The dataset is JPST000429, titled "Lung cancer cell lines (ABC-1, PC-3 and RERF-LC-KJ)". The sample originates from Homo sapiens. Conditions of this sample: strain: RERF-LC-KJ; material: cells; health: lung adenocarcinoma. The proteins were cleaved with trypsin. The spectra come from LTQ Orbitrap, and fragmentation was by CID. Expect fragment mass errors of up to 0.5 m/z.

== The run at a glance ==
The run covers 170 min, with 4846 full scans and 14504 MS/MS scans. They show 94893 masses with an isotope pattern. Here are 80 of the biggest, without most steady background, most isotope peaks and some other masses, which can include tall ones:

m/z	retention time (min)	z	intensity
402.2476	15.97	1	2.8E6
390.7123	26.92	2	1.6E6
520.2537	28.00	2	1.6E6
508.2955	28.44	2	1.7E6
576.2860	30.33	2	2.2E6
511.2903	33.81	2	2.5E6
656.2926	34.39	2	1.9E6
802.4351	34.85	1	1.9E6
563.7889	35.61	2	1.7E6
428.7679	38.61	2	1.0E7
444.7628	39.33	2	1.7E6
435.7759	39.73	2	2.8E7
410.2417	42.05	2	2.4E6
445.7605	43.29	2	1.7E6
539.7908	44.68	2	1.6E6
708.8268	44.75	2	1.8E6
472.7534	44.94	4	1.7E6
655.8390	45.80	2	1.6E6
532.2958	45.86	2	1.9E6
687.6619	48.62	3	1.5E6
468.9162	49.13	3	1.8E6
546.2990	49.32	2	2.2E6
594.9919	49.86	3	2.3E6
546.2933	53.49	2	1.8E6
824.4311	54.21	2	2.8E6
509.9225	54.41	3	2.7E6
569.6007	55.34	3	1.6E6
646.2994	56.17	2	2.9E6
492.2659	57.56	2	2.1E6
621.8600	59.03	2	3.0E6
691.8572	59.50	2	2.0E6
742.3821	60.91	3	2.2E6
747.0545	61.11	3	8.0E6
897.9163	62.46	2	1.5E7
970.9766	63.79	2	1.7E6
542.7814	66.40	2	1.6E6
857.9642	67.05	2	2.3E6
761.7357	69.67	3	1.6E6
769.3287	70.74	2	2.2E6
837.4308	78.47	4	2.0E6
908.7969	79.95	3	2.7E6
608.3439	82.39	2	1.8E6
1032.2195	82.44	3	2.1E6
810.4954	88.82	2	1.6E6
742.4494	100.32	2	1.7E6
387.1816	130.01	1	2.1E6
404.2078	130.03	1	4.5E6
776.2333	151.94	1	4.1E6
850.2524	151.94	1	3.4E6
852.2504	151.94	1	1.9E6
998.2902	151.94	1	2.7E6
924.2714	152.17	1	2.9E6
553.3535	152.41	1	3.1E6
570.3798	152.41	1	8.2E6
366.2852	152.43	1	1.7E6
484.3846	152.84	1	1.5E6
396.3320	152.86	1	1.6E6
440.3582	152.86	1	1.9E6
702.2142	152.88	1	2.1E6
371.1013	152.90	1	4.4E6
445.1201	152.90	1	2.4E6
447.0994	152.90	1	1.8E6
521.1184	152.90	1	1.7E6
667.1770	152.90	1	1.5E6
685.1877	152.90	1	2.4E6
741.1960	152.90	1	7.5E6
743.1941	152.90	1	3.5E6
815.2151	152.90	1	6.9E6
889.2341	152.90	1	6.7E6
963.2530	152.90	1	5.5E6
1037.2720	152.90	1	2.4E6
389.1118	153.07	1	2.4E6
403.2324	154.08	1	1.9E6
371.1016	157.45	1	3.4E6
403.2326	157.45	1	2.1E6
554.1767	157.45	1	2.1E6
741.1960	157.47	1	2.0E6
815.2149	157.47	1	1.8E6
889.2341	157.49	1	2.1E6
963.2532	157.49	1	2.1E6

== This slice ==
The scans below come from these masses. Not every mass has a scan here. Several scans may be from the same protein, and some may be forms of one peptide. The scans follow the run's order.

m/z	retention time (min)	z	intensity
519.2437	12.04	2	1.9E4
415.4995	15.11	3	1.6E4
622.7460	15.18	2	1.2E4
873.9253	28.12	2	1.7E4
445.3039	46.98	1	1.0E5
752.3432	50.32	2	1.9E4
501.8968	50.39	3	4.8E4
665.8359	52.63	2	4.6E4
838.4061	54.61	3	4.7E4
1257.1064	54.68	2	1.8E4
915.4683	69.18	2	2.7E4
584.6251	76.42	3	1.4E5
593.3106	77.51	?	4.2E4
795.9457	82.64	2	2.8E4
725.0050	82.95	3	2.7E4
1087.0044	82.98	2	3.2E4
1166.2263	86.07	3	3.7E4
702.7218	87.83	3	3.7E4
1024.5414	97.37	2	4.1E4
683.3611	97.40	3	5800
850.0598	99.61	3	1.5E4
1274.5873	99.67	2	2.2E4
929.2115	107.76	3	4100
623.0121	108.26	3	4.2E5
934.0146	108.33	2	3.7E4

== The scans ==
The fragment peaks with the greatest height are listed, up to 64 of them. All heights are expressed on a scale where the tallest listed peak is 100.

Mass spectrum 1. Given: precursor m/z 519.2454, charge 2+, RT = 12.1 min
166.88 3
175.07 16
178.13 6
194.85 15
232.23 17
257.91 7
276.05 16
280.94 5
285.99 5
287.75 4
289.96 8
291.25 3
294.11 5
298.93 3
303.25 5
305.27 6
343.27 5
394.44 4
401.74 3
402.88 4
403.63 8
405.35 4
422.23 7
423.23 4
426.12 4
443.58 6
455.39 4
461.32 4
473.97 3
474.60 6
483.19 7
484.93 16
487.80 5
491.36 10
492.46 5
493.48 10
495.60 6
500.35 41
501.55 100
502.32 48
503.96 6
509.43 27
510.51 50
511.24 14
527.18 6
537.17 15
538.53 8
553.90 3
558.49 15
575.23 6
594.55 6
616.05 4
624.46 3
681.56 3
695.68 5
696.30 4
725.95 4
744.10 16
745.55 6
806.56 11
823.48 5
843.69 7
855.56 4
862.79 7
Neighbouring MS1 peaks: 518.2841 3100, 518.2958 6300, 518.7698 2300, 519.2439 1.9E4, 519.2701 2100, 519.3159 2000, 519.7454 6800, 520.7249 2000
Fragment ions: 175.07 -> y1; 194.85 -> b2; 276.05 -> b3-H2O; 289.96 -> y2; 294.11 -> b3; 483.19 -> y4-H2O; 501.55 -> y4; 510.51 -> prec-H2O++; 537.17 -> b5; 744.10 -> y6
Putative peptide: GHVQDPNDR
Confidence: very high, 99%
Not ruled out: none
From: N-alpha-acetyltransferase 25, NatB auxiliary subunit (NAA25, Q14CX7)

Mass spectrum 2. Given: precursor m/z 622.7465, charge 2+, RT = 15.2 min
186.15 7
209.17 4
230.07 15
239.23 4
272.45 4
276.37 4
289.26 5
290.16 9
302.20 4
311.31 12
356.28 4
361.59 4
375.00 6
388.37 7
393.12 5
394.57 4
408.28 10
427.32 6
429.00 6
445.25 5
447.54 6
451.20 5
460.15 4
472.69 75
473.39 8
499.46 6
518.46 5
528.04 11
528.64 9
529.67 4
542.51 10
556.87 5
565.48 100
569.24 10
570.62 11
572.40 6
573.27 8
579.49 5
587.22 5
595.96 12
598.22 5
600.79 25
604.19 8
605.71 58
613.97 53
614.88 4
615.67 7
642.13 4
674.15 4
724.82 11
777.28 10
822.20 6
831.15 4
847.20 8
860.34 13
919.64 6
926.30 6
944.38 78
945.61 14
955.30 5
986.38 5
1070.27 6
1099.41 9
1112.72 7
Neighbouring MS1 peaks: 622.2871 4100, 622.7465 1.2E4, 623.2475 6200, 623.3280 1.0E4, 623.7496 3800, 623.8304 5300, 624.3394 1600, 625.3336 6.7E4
Fragment ions: 290.16 -> y2; 427.32 -> y3; 472.69 -> y7++; 542.51 -> y4; 565.48 -> y9++; 572.40 -> b5; 613.97 -> prec-H2O++; 847.20 -> y6; 926.30 -> y7-H2O; 944.38 -> y7; 955.30 -> b8; 1070.27 -> b9
Putative peptide: DGQPC[+71.0371]MDHDR
Confidence: high, 90%
Not ruled out: none
From: Leucine--tRNA ligase, cytoplasmic (LARS1, Q9P2J5)

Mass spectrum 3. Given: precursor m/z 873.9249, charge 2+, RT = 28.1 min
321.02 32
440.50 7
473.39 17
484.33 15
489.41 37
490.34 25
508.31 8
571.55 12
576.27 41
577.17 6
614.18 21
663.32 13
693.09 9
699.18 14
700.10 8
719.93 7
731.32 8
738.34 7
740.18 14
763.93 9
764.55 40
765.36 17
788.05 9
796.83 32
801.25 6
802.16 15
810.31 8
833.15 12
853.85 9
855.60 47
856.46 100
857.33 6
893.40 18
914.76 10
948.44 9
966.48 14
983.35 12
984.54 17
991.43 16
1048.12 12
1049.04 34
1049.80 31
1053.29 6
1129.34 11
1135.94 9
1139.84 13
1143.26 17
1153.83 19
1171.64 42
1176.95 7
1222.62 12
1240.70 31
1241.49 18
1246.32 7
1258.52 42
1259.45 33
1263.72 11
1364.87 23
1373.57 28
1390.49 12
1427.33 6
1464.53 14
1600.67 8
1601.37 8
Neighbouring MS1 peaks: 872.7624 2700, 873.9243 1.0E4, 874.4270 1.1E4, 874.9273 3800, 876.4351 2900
Fragment ions: 321.02 -> y2; 484.33 -> b5; 489.41 -> y4; 571.55 -> b6; 576.27 -> y5; 577.17 -> y5 iso1; 663.32 -> y6; 699.18 -> b7; 700.10 -> b7 iso1; 738.34 -> b8-H2O; 764.55 -> y7; 765.36 -> y7 iso1; 788.05 -> y15-H2O++; 796.83 -> y15++; 855.60 -> b9; 966.48 -> b10-NH3; 983.35 -> b10; 991.43 -> y9; 1171.64 -> b12; 1240.70 -> b13-H2O; 1258.52 -> b13; 1259.45 -> b13 iso1; 1263.72 -> y12; 1364.87 -> y13; 1600.67 -> b16
Putative peptide: GPEVTSQGVQTSSPAC[+71.0371]K
Confidence: high, 90%
Not ruled out: none
From: Ataxin-2 (ATXN2, Q99700)

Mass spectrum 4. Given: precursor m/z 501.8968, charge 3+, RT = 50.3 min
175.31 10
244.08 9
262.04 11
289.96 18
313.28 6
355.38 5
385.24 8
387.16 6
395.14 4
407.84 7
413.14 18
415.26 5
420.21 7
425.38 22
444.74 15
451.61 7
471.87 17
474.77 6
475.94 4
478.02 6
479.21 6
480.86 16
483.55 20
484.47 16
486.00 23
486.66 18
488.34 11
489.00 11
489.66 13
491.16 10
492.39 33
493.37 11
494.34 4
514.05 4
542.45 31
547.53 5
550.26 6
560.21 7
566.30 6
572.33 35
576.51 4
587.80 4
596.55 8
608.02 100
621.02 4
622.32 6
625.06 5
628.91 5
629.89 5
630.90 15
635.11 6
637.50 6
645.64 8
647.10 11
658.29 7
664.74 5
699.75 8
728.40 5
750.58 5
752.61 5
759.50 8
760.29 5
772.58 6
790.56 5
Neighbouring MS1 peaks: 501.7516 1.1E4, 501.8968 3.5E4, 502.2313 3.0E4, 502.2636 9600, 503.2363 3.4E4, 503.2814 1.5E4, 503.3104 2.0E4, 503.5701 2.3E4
Fragment ions: 244.08 -> y2; 262.04 -> a2; 289.96 -> b2; 420.21 -> y7++; 486.00 -> y8++; 542.45 -> y9++; 566.30 -> b9++; 608.02 -> y10++; 630.90 -> b10++; 647.10 -> b5-H2O
Putative peptide: DC[+71.0371]MLMSHLEEPK
Confidence: high, 90%
Not ruled out: none
From: Importin-11 (IPO11, Q9UI26)

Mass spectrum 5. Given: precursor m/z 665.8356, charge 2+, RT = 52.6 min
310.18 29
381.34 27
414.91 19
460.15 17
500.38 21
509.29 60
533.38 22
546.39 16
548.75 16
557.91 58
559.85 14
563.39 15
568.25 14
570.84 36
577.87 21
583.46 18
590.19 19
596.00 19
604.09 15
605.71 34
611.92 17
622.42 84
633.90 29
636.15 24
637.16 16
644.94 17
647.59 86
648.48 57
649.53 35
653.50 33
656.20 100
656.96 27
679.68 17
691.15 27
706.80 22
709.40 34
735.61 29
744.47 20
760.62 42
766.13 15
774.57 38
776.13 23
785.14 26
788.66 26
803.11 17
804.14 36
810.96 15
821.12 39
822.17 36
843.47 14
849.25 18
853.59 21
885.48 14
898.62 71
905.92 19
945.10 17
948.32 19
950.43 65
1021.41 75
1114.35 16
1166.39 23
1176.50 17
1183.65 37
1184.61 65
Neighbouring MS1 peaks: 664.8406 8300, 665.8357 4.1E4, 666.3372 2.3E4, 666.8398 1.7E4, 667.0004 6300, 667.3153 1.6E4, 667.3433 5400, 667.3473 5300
Fragment ions: 310.18 -> y2; 381.34 -> y3; 509.29 -> y4; 557.91 -> y9++; 622.42 -> y5; 709.40 -> b6; 735.61 -> y6; 898.62 -> y7; 950.43 -> b8; 1021.41 -> b9; 1184.61 -> b10
Putative peptide: DTSEYIIQAYK
Confidence: very high, 99%
Not ruled out: none
From: N-alpha-acetyltransferase 25, NatB auxiliary subunit (NAA25, Q14CX7)

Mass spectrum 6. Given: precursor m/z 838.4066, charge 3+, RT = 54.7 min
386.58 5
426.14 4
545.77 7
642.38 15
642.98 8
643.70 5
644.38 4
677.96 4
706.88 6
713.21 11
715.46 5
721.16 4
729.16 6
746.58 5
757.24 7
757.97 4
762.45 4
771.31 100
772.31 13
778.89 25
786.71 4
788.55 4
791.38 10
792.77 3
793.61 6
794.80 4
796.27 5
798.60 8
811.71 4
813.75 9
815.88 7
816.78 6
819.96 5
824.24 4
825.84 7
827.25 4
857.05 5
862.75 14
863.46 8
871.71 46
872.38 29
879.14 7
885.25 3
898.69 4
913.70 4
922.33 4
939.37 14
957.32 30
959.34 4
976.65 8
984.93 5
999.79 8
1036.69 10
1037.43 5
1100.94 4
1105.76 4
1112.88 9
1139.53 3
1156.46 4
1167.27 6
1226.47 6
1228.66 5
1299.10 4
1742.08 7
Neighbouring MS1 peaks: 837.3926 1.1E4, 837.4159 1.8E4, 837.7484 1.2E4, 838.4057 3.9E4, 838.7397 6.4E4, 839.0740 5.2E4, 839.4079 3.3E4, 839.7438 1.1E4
Fragment ions: 721.16 -> y14++; 757.24 -> b7; 771.31 -> y7; 772.31 -> y7 iso1; 778.89 -> y15++; 824.24 -> y8-H2O; 827.25 -> b16-H2O++; 862.75 -> b17-H2O++; 871.71 -> b17++; 879.14 -> y17++; 939.37 -> b9-H2O; 957.32 -> b9; 984.93 -> b19++; 999.79 -> y19++; 1139.53 -> b22-H2O++
Putative peptide: EVESALQTVDLNEGDAAPEPTEAK
Confidence: high, 90%
Not ruled out: none
From: Breast carcinoma-amplified sequence 1 (BCAS1, O75363)

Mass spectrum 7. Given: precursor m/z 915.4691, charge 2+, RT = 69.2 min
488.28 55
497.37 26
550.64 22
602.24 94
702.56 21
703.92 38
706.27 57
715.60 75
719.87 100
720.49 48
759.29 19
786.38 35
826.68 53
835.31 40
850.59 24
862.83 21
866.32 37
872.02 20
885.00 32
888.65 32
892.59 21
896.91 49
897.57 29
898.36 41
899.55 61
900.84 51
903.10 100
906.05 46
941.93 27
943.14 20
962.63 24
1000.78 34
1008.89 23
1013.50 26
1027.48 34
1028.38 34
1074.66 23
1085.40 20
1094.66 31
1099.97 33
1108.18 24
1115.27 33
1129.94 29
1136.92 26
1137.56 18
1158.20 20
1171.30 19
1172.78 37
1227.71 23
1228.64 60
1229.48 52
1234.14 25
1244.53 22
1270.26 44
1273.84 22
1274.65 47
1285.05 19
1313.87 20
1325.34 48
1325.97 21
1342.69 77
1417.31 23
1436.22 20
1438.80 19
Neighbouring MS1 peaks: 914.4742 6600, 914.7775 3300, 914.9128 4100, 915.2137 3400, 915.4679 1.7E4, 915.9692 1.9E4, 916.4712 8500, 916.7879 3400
Fragment ions: 488.28 -> y4; 602.24 -> y5; 719.87 -> y12++; 786.38 -> y7; 899.55 -> y8; 1027.48 -> y9; 1228.64 -> b10; 1229.48 -> b10 iso1; 1342.69 -> b11; 1438.80 -> y12
Putative peptide: YLDPQWQLALNPSER
Confidence: very high, 99%
Not ruled out: none
From: Ectonucleotide pyrophosphatase/phosphodiesterase family member 1 (ENPP1, P22413)

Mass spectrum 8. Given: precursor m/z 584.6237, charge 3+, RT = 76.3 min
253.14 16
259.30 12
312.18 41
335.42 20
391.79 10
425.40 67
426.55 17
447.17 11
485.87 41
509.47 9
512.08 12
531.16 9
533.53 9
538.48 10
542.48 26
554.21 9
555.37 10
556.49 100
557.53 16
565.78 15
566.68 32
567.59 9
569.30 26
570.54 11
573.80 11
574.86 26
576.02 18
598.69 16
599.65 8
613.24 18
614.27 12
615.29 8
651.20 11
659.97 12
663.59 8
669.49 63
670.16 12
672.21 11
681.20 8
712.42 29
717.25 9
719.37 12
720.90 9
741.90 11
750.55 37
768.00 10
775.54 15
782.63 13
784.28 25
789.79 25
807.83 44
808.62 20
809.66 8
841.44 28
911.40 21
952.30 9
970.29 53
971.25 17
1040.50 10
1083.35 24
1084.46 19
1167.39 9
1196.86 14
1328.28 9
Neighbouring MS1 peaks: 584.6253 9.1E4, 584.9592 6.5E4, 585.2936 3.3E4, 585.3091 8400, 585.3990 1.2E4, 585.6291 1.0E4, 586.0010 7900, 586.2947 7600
Fragment ions: 253.14 -> b2; 312.18 -> y2; 335.42 -> y5++; 391.79 -> y6++; 425.40 -> y3; 426.55 -> y3 iso1; 485.87 -> b8++; 542.48 -> b9++; 556.49 -> y4; 557.53 -> y4 iso1; 598.69 -> b10++; 613.24 -> b5; 663.59 -> y10++; 669.49 -> y5; 712.42 -> b6; 720.90 -> b12++; 750.55 -> y12++; 782.63 -> y6; 789.79 -> b13++; 807.83 -> y13++; 841.44 -> b7; 911.40 -> y7; 970.29 -> b8; 971.25 -> b8 iso1; 1040.50 -> y8; 1083.35 -> b9; 1084.46 -> b9 iso1
Putative peptide: HDSSWVEELLMLHR
Confidence: very high, 99%
Not ruled out: none
From: Ectonucleotide pyrophosphatase/phosphodiesterase family member 1 (ENPP1, P22413)

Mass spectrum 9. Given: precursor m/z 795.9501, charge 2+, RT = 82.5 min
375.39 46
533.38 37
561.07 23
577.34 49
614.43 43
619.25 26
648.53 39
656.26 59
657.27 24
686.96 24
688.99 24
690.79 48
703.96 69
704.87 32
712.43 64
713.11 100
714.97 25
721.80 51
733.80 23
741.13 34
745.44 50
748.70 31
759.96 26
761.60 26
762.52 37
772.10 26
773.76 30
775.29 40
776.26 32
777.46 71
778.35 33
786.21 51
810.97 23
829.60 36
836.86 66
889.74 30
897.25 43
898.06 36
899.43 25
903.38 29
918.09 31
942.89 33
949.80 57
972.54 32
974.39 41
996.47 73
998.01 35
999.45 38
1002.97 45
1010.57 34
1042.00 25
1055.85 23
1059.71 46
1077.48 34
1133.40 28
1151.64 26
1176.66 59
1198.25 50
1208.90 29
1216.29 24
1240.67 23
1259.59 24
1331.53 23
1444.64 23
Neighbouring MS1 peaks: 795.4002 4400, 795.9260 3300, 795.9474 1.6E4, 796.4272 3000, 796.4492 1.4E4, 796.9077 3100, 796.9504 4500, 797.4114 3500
Fragment ions: 375.39 -> y3; 619.25 -> b6; 703.96 -> y12++; 745.44 -> y6; 972.54 -> y8; 1059.71 -> y9; 1259.59 -> y11; 1331.53 -> b12; 1444.64 -> b13
Putative peptide: AIFSLSNLQELDLK
Confidence: very high, 99%
Not ruled out: none
From: Volume-regulated anion channel subunit LRRC8D (LRRC8D, Q7L1W4)

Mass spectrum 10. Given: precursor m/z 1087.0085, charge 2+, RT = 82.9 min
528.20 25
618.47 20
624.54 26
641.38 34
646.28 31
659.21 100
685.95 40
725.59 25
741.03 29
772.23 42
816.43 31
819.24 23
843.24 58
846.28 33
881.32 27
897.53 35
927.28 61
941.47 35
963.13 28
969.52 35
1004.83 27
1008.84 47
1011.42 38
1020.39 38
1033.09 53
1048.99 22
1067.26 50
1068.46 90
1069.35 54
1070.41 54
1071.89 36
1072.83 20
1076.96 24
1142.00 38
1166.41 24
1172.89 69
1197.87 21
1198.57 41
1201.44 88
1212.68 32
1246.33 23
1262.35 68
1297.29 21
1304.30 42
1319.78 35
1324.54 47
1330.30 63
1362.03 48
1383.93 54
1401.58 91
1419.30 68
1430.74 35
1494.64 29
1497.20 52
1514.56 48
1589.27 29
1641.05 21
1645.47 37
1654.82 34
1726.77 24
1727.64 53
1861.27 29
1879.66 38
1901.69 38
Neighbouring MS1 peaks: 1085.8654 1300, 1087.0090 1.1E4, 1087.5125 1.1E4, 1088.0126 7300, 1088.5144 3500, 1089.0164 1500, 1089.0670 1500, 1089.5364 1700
Fragment ions: 528.20 -> y4; 659.21 -> y5; 772.23 -> b8 or y6; 843.24 -> b9; 963.13 -> y18-H2O++; 1201.44 -> y10; 1330.30 -> y11; 1401.58 -> y12; 1514.56 -> y13 or b15; 1645.47 -> b16; 1727.64 -> y16; 1879.66 -> b18
Putative peptide: DDSQAAAIAENNNSIMSFFK
Confidence: high, 90%
Not ruled out: none
From: Breast carcinoma-amplified sequence 1 (BCAS1, O75363)

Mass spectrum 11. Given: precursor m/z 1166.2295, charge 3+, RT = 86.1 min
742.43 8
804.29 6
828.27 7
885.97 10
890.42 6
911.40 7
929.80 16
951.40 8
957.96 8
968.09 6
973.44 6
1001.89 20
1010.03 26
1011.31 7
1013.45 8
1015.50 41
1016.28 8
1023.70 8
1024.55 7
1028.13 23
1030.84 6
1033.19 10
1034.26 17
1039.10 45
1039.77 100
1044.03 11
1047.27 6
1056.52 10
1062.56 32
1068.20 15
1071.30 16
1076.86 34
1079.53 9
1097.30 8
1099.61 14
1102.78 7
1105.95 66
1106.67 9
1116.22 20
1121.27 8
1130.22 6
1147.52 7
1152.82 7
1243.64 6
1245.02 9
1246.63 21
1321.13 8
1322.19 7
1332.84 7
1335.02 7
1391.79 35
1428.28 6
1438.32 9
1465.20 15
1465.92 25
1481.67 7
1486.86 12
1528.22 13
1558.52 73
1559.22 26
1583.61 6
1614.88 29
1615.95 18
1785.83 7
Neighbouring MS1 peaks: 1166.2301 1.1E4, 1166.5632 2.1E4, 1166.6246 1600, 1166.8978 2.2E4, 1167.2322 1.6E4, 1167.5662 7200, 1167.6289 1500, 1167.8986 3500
Fragment ions: 929.80 -> b18-H2O++ or b18-NH3++; 973.44 -> y18-H2O++; 1015.50 -> b28+++; 1076.86 -> b30+++; 1105.95 -> b31+++; 1321.13 -> y24++; 1335.02 -> b25++; 1391.79 -> b26++; 1465.20 -> b27++; 1528.22 -> y28++; 1558.52 -> b29++; 1614.88 -> b30++ or b15-H2O
Putative peptide: AQELDALDNSHPIEVSVGHPSEVDEIFDAISY
Confidence: moderate, 70%
Not ruled out: other (very low, 30%)
From: Puromycin-sensitive aminopeptidase (NPEPPS, P55786) (or a close relative), if the peptide is right

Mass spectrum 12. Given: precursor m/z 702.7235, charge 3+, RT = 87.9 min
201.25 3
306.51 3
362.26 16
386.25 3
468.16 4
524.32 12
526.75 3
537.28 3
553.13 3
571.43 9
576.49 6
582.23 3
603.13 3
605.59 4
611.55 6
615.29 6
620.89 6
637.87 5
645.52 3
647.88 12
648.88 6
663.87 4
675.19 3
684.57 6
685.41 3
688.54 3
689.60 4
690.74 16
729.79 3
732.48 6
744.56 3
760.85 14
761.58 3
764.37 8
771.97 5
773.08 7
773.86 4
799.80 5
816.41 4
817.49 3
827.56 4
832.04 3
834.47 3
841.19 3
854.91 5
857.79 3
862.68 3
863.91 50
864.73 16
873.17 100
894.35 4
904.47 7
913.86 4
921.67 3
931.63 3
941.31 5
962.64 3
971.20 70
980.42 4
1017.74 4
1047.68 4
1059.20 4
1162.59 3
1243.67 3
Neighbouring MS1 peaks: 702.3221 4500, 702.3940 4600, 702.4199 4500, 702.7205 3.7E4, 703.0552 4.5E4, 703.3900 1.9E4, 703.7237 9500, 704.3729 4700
Fragment ions: 362.26 -> y3; 524.32 -> b9++; 647.88 -> b18+++; 744.56 -> y7-H2O; 773.08 -> b14++; 863.91 -> b16-H2O++ or y8; 873.17 -> b16++; 921.67 -> b17++; 962.64 -> y9; 971.20 -> b18++; 1047.68 -> b9; 1243.67 -> b11
Putative peptide: HHGPQTLYLPVTLSSIPVF
Confidence: very high, 99%
Not ruled out: none
From: Neutral alpha-glucosidase AB (GANAB, Q14697)

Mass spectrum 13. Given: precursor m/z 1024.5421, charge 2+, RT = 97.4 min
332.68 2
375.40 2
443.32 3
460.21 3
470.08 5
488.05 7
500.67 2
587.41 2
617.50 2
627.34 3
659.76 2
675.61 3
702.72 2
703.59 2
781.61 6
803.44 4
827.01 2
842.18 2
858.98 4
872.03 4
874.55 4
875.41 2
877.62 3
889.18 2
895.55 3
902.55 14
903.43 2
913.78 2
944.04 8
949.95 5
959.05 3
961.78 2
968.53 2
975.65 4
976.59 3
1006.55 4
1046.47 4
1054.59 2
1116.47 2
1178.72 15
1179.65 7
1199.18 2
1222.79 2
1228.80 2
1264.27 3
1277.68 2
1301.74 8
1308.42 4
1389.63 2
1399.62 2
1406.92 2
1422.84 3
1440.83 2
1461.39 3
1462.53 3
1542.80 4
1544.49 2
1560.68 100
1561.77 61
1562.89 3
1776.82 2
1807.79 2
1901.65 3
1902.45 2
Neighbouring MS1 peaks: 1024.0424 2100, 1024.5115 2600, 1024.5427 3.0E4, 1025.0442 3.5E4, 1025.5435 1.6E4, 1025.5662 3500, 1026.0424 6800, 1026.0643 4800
Fragment ions: 460.21 -> a5; 470.08 -> b5-H2O; 488.05 -> b5; 587.41 -> y5; 803.44 -> y7; 858.98 -> y16++; 902.55 -> y17++; 959.05 -> y18++; 1178.72 -> y10; 1179.65 -> y10 iso1; 1277.68 -> y11; 1461.39 -> b14; 1462.53 -> b14 iso1; 1542.80 -> y14-H2O; 1560.68 -> y14; 1561.77 -> y14 iso1; 1901.65 -> b18; 1902.45 -> b18 iso1
Putative peptide: MLSGVPDAVFDLTDLDVLK
Confidence: very high, 99%
Not ruled out: none
From: Volume-regulated anion channel subunit LRRC8D (LRRC8D, Q7L1W4)

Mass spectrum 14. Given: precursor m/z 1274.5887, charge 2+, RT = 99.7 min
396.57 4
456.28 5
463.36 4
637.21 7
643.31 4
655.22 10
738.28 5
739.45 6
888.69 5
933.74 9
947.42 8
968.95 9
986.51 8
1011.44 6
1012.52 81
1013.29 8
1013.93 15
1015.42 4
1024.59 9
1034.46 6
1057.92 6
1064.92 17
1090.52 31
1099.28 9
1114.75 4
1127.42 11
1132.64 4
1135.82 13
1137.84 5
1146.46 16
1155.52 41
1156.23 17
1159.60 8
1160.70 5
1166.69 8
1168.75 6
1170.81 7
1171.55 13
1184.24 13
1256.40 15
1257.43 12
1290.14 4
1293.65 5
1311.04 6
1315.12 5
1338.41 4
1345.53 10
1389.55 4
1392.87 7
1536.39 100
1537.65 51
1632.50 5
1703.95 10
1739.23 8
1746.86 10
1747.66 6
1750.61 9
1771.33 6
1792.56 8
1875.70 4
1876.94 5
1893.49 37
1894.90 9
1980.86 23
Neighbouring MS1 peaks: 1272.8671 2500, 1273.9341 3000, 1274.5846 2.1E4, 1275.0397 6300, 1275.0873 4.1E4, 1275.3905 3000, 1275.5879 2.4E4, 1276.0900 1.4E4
Fragment ions: 637.21 -> y6-H2O; 655.22 -> y6; 947.42 -> b15++; 1011.44 -> a8; 1012.52 -> y9; 1013.93 -> y17-H2O++; 1034.46 -> b17++; 1099.28 -> b18++; 1155.52 -> b19++; 1159.60 -> y10; 1160.70 -> y10 iso1; 1184.24 -> b20++; 1389.55 -> b11; 1536.39 -> b12; 1746.86 -> b14; 1750.61 -> y15; 1875.70 -> b15-H2O; 1893.49 -> b15; 1980.86 -> b16
Putative peptide: DQMEYMLQNHVFPLFSSELGY
Confidence: very high, 99%
Not ruled out: none
From: Importin-7 (IPO7, O95373)

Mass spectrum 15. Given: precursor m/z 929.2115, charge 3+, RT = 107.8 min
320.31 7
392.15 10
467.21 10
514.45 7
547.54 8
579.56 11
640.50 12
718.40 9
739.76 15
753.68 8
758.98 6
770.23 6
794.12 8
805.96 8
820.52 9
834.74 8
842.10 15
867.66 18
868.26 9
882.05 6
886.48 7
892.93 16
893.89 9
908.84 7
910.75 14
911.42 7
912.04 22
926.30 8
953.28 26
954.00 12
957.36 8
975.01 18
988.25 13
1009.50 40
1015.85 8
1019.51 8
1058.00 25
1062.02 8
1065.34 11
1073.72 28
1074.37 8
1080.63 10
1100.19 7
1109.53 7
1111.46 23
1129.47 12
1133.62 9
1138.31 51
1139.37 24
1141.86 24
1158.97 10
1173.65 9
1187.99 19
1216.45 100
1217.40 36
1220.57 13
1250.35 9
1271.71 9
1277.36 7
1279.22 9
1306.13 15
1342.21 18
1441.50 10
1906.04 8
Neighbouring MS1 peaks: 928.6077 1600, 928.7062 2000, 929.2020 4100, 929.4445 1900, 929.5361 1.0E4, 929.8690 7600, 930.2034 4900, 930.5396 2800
Fragment ions: no ion series assigned
Putative peptide: unidentified

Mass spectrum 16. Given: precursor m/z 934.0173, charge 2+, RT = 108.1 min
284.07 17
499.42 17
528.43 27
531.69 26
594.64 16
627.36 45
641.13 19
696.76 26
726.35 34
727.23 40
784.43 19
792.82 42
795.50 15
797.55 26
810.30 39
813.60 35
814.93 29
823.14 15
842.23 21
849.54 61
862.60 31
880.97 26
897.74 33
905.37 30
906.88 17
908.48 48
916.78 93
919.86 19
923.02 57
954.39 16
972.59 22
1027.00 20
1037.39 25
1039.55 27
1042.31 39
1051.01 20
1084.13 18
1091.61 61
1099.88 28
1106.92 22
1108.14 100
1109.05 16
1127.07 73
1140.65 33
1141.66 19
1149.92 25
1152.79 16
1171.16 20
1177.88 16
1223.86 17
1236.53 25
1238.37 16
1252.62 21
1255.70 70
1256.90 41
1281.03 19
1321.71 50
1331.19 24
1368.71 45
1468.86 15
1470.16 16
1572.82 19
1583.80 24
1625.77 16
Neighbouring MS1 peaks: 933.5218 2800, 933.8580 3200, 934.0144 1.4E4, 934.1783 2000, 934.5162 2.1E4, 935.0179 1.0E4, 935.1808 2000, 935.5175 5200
Fragment ions: 284.07 -> y2 or b3; 499.42 -> b5; 627.36 -> y5; 726.35 -> y6; 792.82 -> y14++; 795.50 -> y7-H2O; 813.60 -> y7; 905.37 -> y16++; 1039.55 -> y9; 1140.65 -> y10; 1141.66 -> b11; 1255.70 -> y11; 1368.71 -> y12; 1468.86 -> b14; 1583.80 -> y14
Putative peptide: GILNTIDTLLSVVEDHK
Confidence: very high, 99%
Not ruled out: none
From: Importin-7 (IPO7, O95373)

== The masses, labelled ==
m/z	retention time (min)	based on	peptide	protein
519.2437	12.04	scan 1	GHVQDPNDR	NAA25
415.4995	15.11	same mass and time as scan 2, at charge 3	DGQPC[+71.0371]MDHDR	LARS1
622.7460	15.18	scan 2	DGQPC[+71.0371]MDHDR	LARS1
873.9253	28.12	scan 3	GPEVTSQGVQTSSPAC[+71.0371]K	ATXN2
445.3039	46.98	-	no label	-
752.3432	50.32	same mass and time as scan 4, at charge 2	DC[+71.0371]MLMSHLEEPK	IPO11
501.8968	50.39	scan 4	DC[+71.0371]MLMSHLEEPK	IPO11
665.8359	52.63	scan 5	DTSEYIIQAYK	NAA25
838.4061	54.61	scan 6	EVESALQTVDLNEGDAAPEPTEAK	BCAS1
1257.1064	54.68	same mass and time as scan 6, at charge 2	EVESALQTVDLNEGDAAPEPTEAK	BCAS1
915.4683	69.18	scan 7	YLDPQWQLALNPSER	ENPP1
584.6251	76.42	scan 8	HDSSWVEELLMLHR	ENPP1
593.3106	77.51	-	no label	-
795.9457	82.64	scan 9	AIFSLSNLQELDLK	LRRC8D
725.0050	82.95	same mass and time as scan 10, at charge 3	DDSQAAAIAENNNSIMSFFK	BCAS1
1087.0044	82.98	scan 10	DDSQAAAIAENNNSIMSFFK	BCAS1
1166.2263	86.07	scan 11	AQELDALDNSHPIEVSVGHPSEVDEIFDAISY (uncertain)	NPEPPS (or a close relative), if the peptide is right
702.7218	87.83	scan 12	HHGPQTLYLPVTLSSIPVF	GANAB
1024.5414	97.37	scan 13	MLSGVPDAVFDLTDLDVLK	LRRC8D
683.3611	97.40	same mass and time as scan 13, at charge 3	MLSGVPDAVFDLTDLDVLK	LRRC8D
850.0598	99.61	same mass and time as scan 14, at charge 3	DQMEYMLQNHVFPLFSSELGY	IPO7
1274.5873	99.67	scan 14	DQMEYMLQNHVFPLFSSELGY	IPO7
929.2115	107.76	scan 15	no label	-
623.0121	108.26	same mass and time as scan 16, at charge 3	GILNTIDTLLSVVEDHK	IPO7
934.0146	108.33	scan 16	GILNTIDTLLSVVEDHK	IPO7

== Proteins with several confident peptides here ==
- Scans 1 and 5: 2 peptides of N-alpha-acetyltransferase 25, NatB auxiliary subunit (NAA25, Q14CX7). These scans cover residues 5-13 and 576-586 of its 972 residues.
- Scans 6 and 10: 2 peptides of Breast carcinoma-amplified sequence 1 (BCAS1, O75363). These scans cover residues 273-292 and 408-431 of its 584 residues.
- Scans 7 and 8: 2 peptides of Ectonucleotide pyrophosphatase/phosphodiesterase family member 1 (ENPP1, P22413). These scans cover residues 513-527 and 873-886 of its 925 residues.
- Scans 9 and 13: 2 peptides of Volume-regulated anion channel subunit LRRC8D (LRRC8D, Q7L1W4). These scans cover residues 478-496 and 653-666 of its 858 residues.
- Scans 14 and 16: 2 peptides of Importin-7 (IPO7, O95373). These scans cover residues 451-471 and 610-626 of its 1038 residues.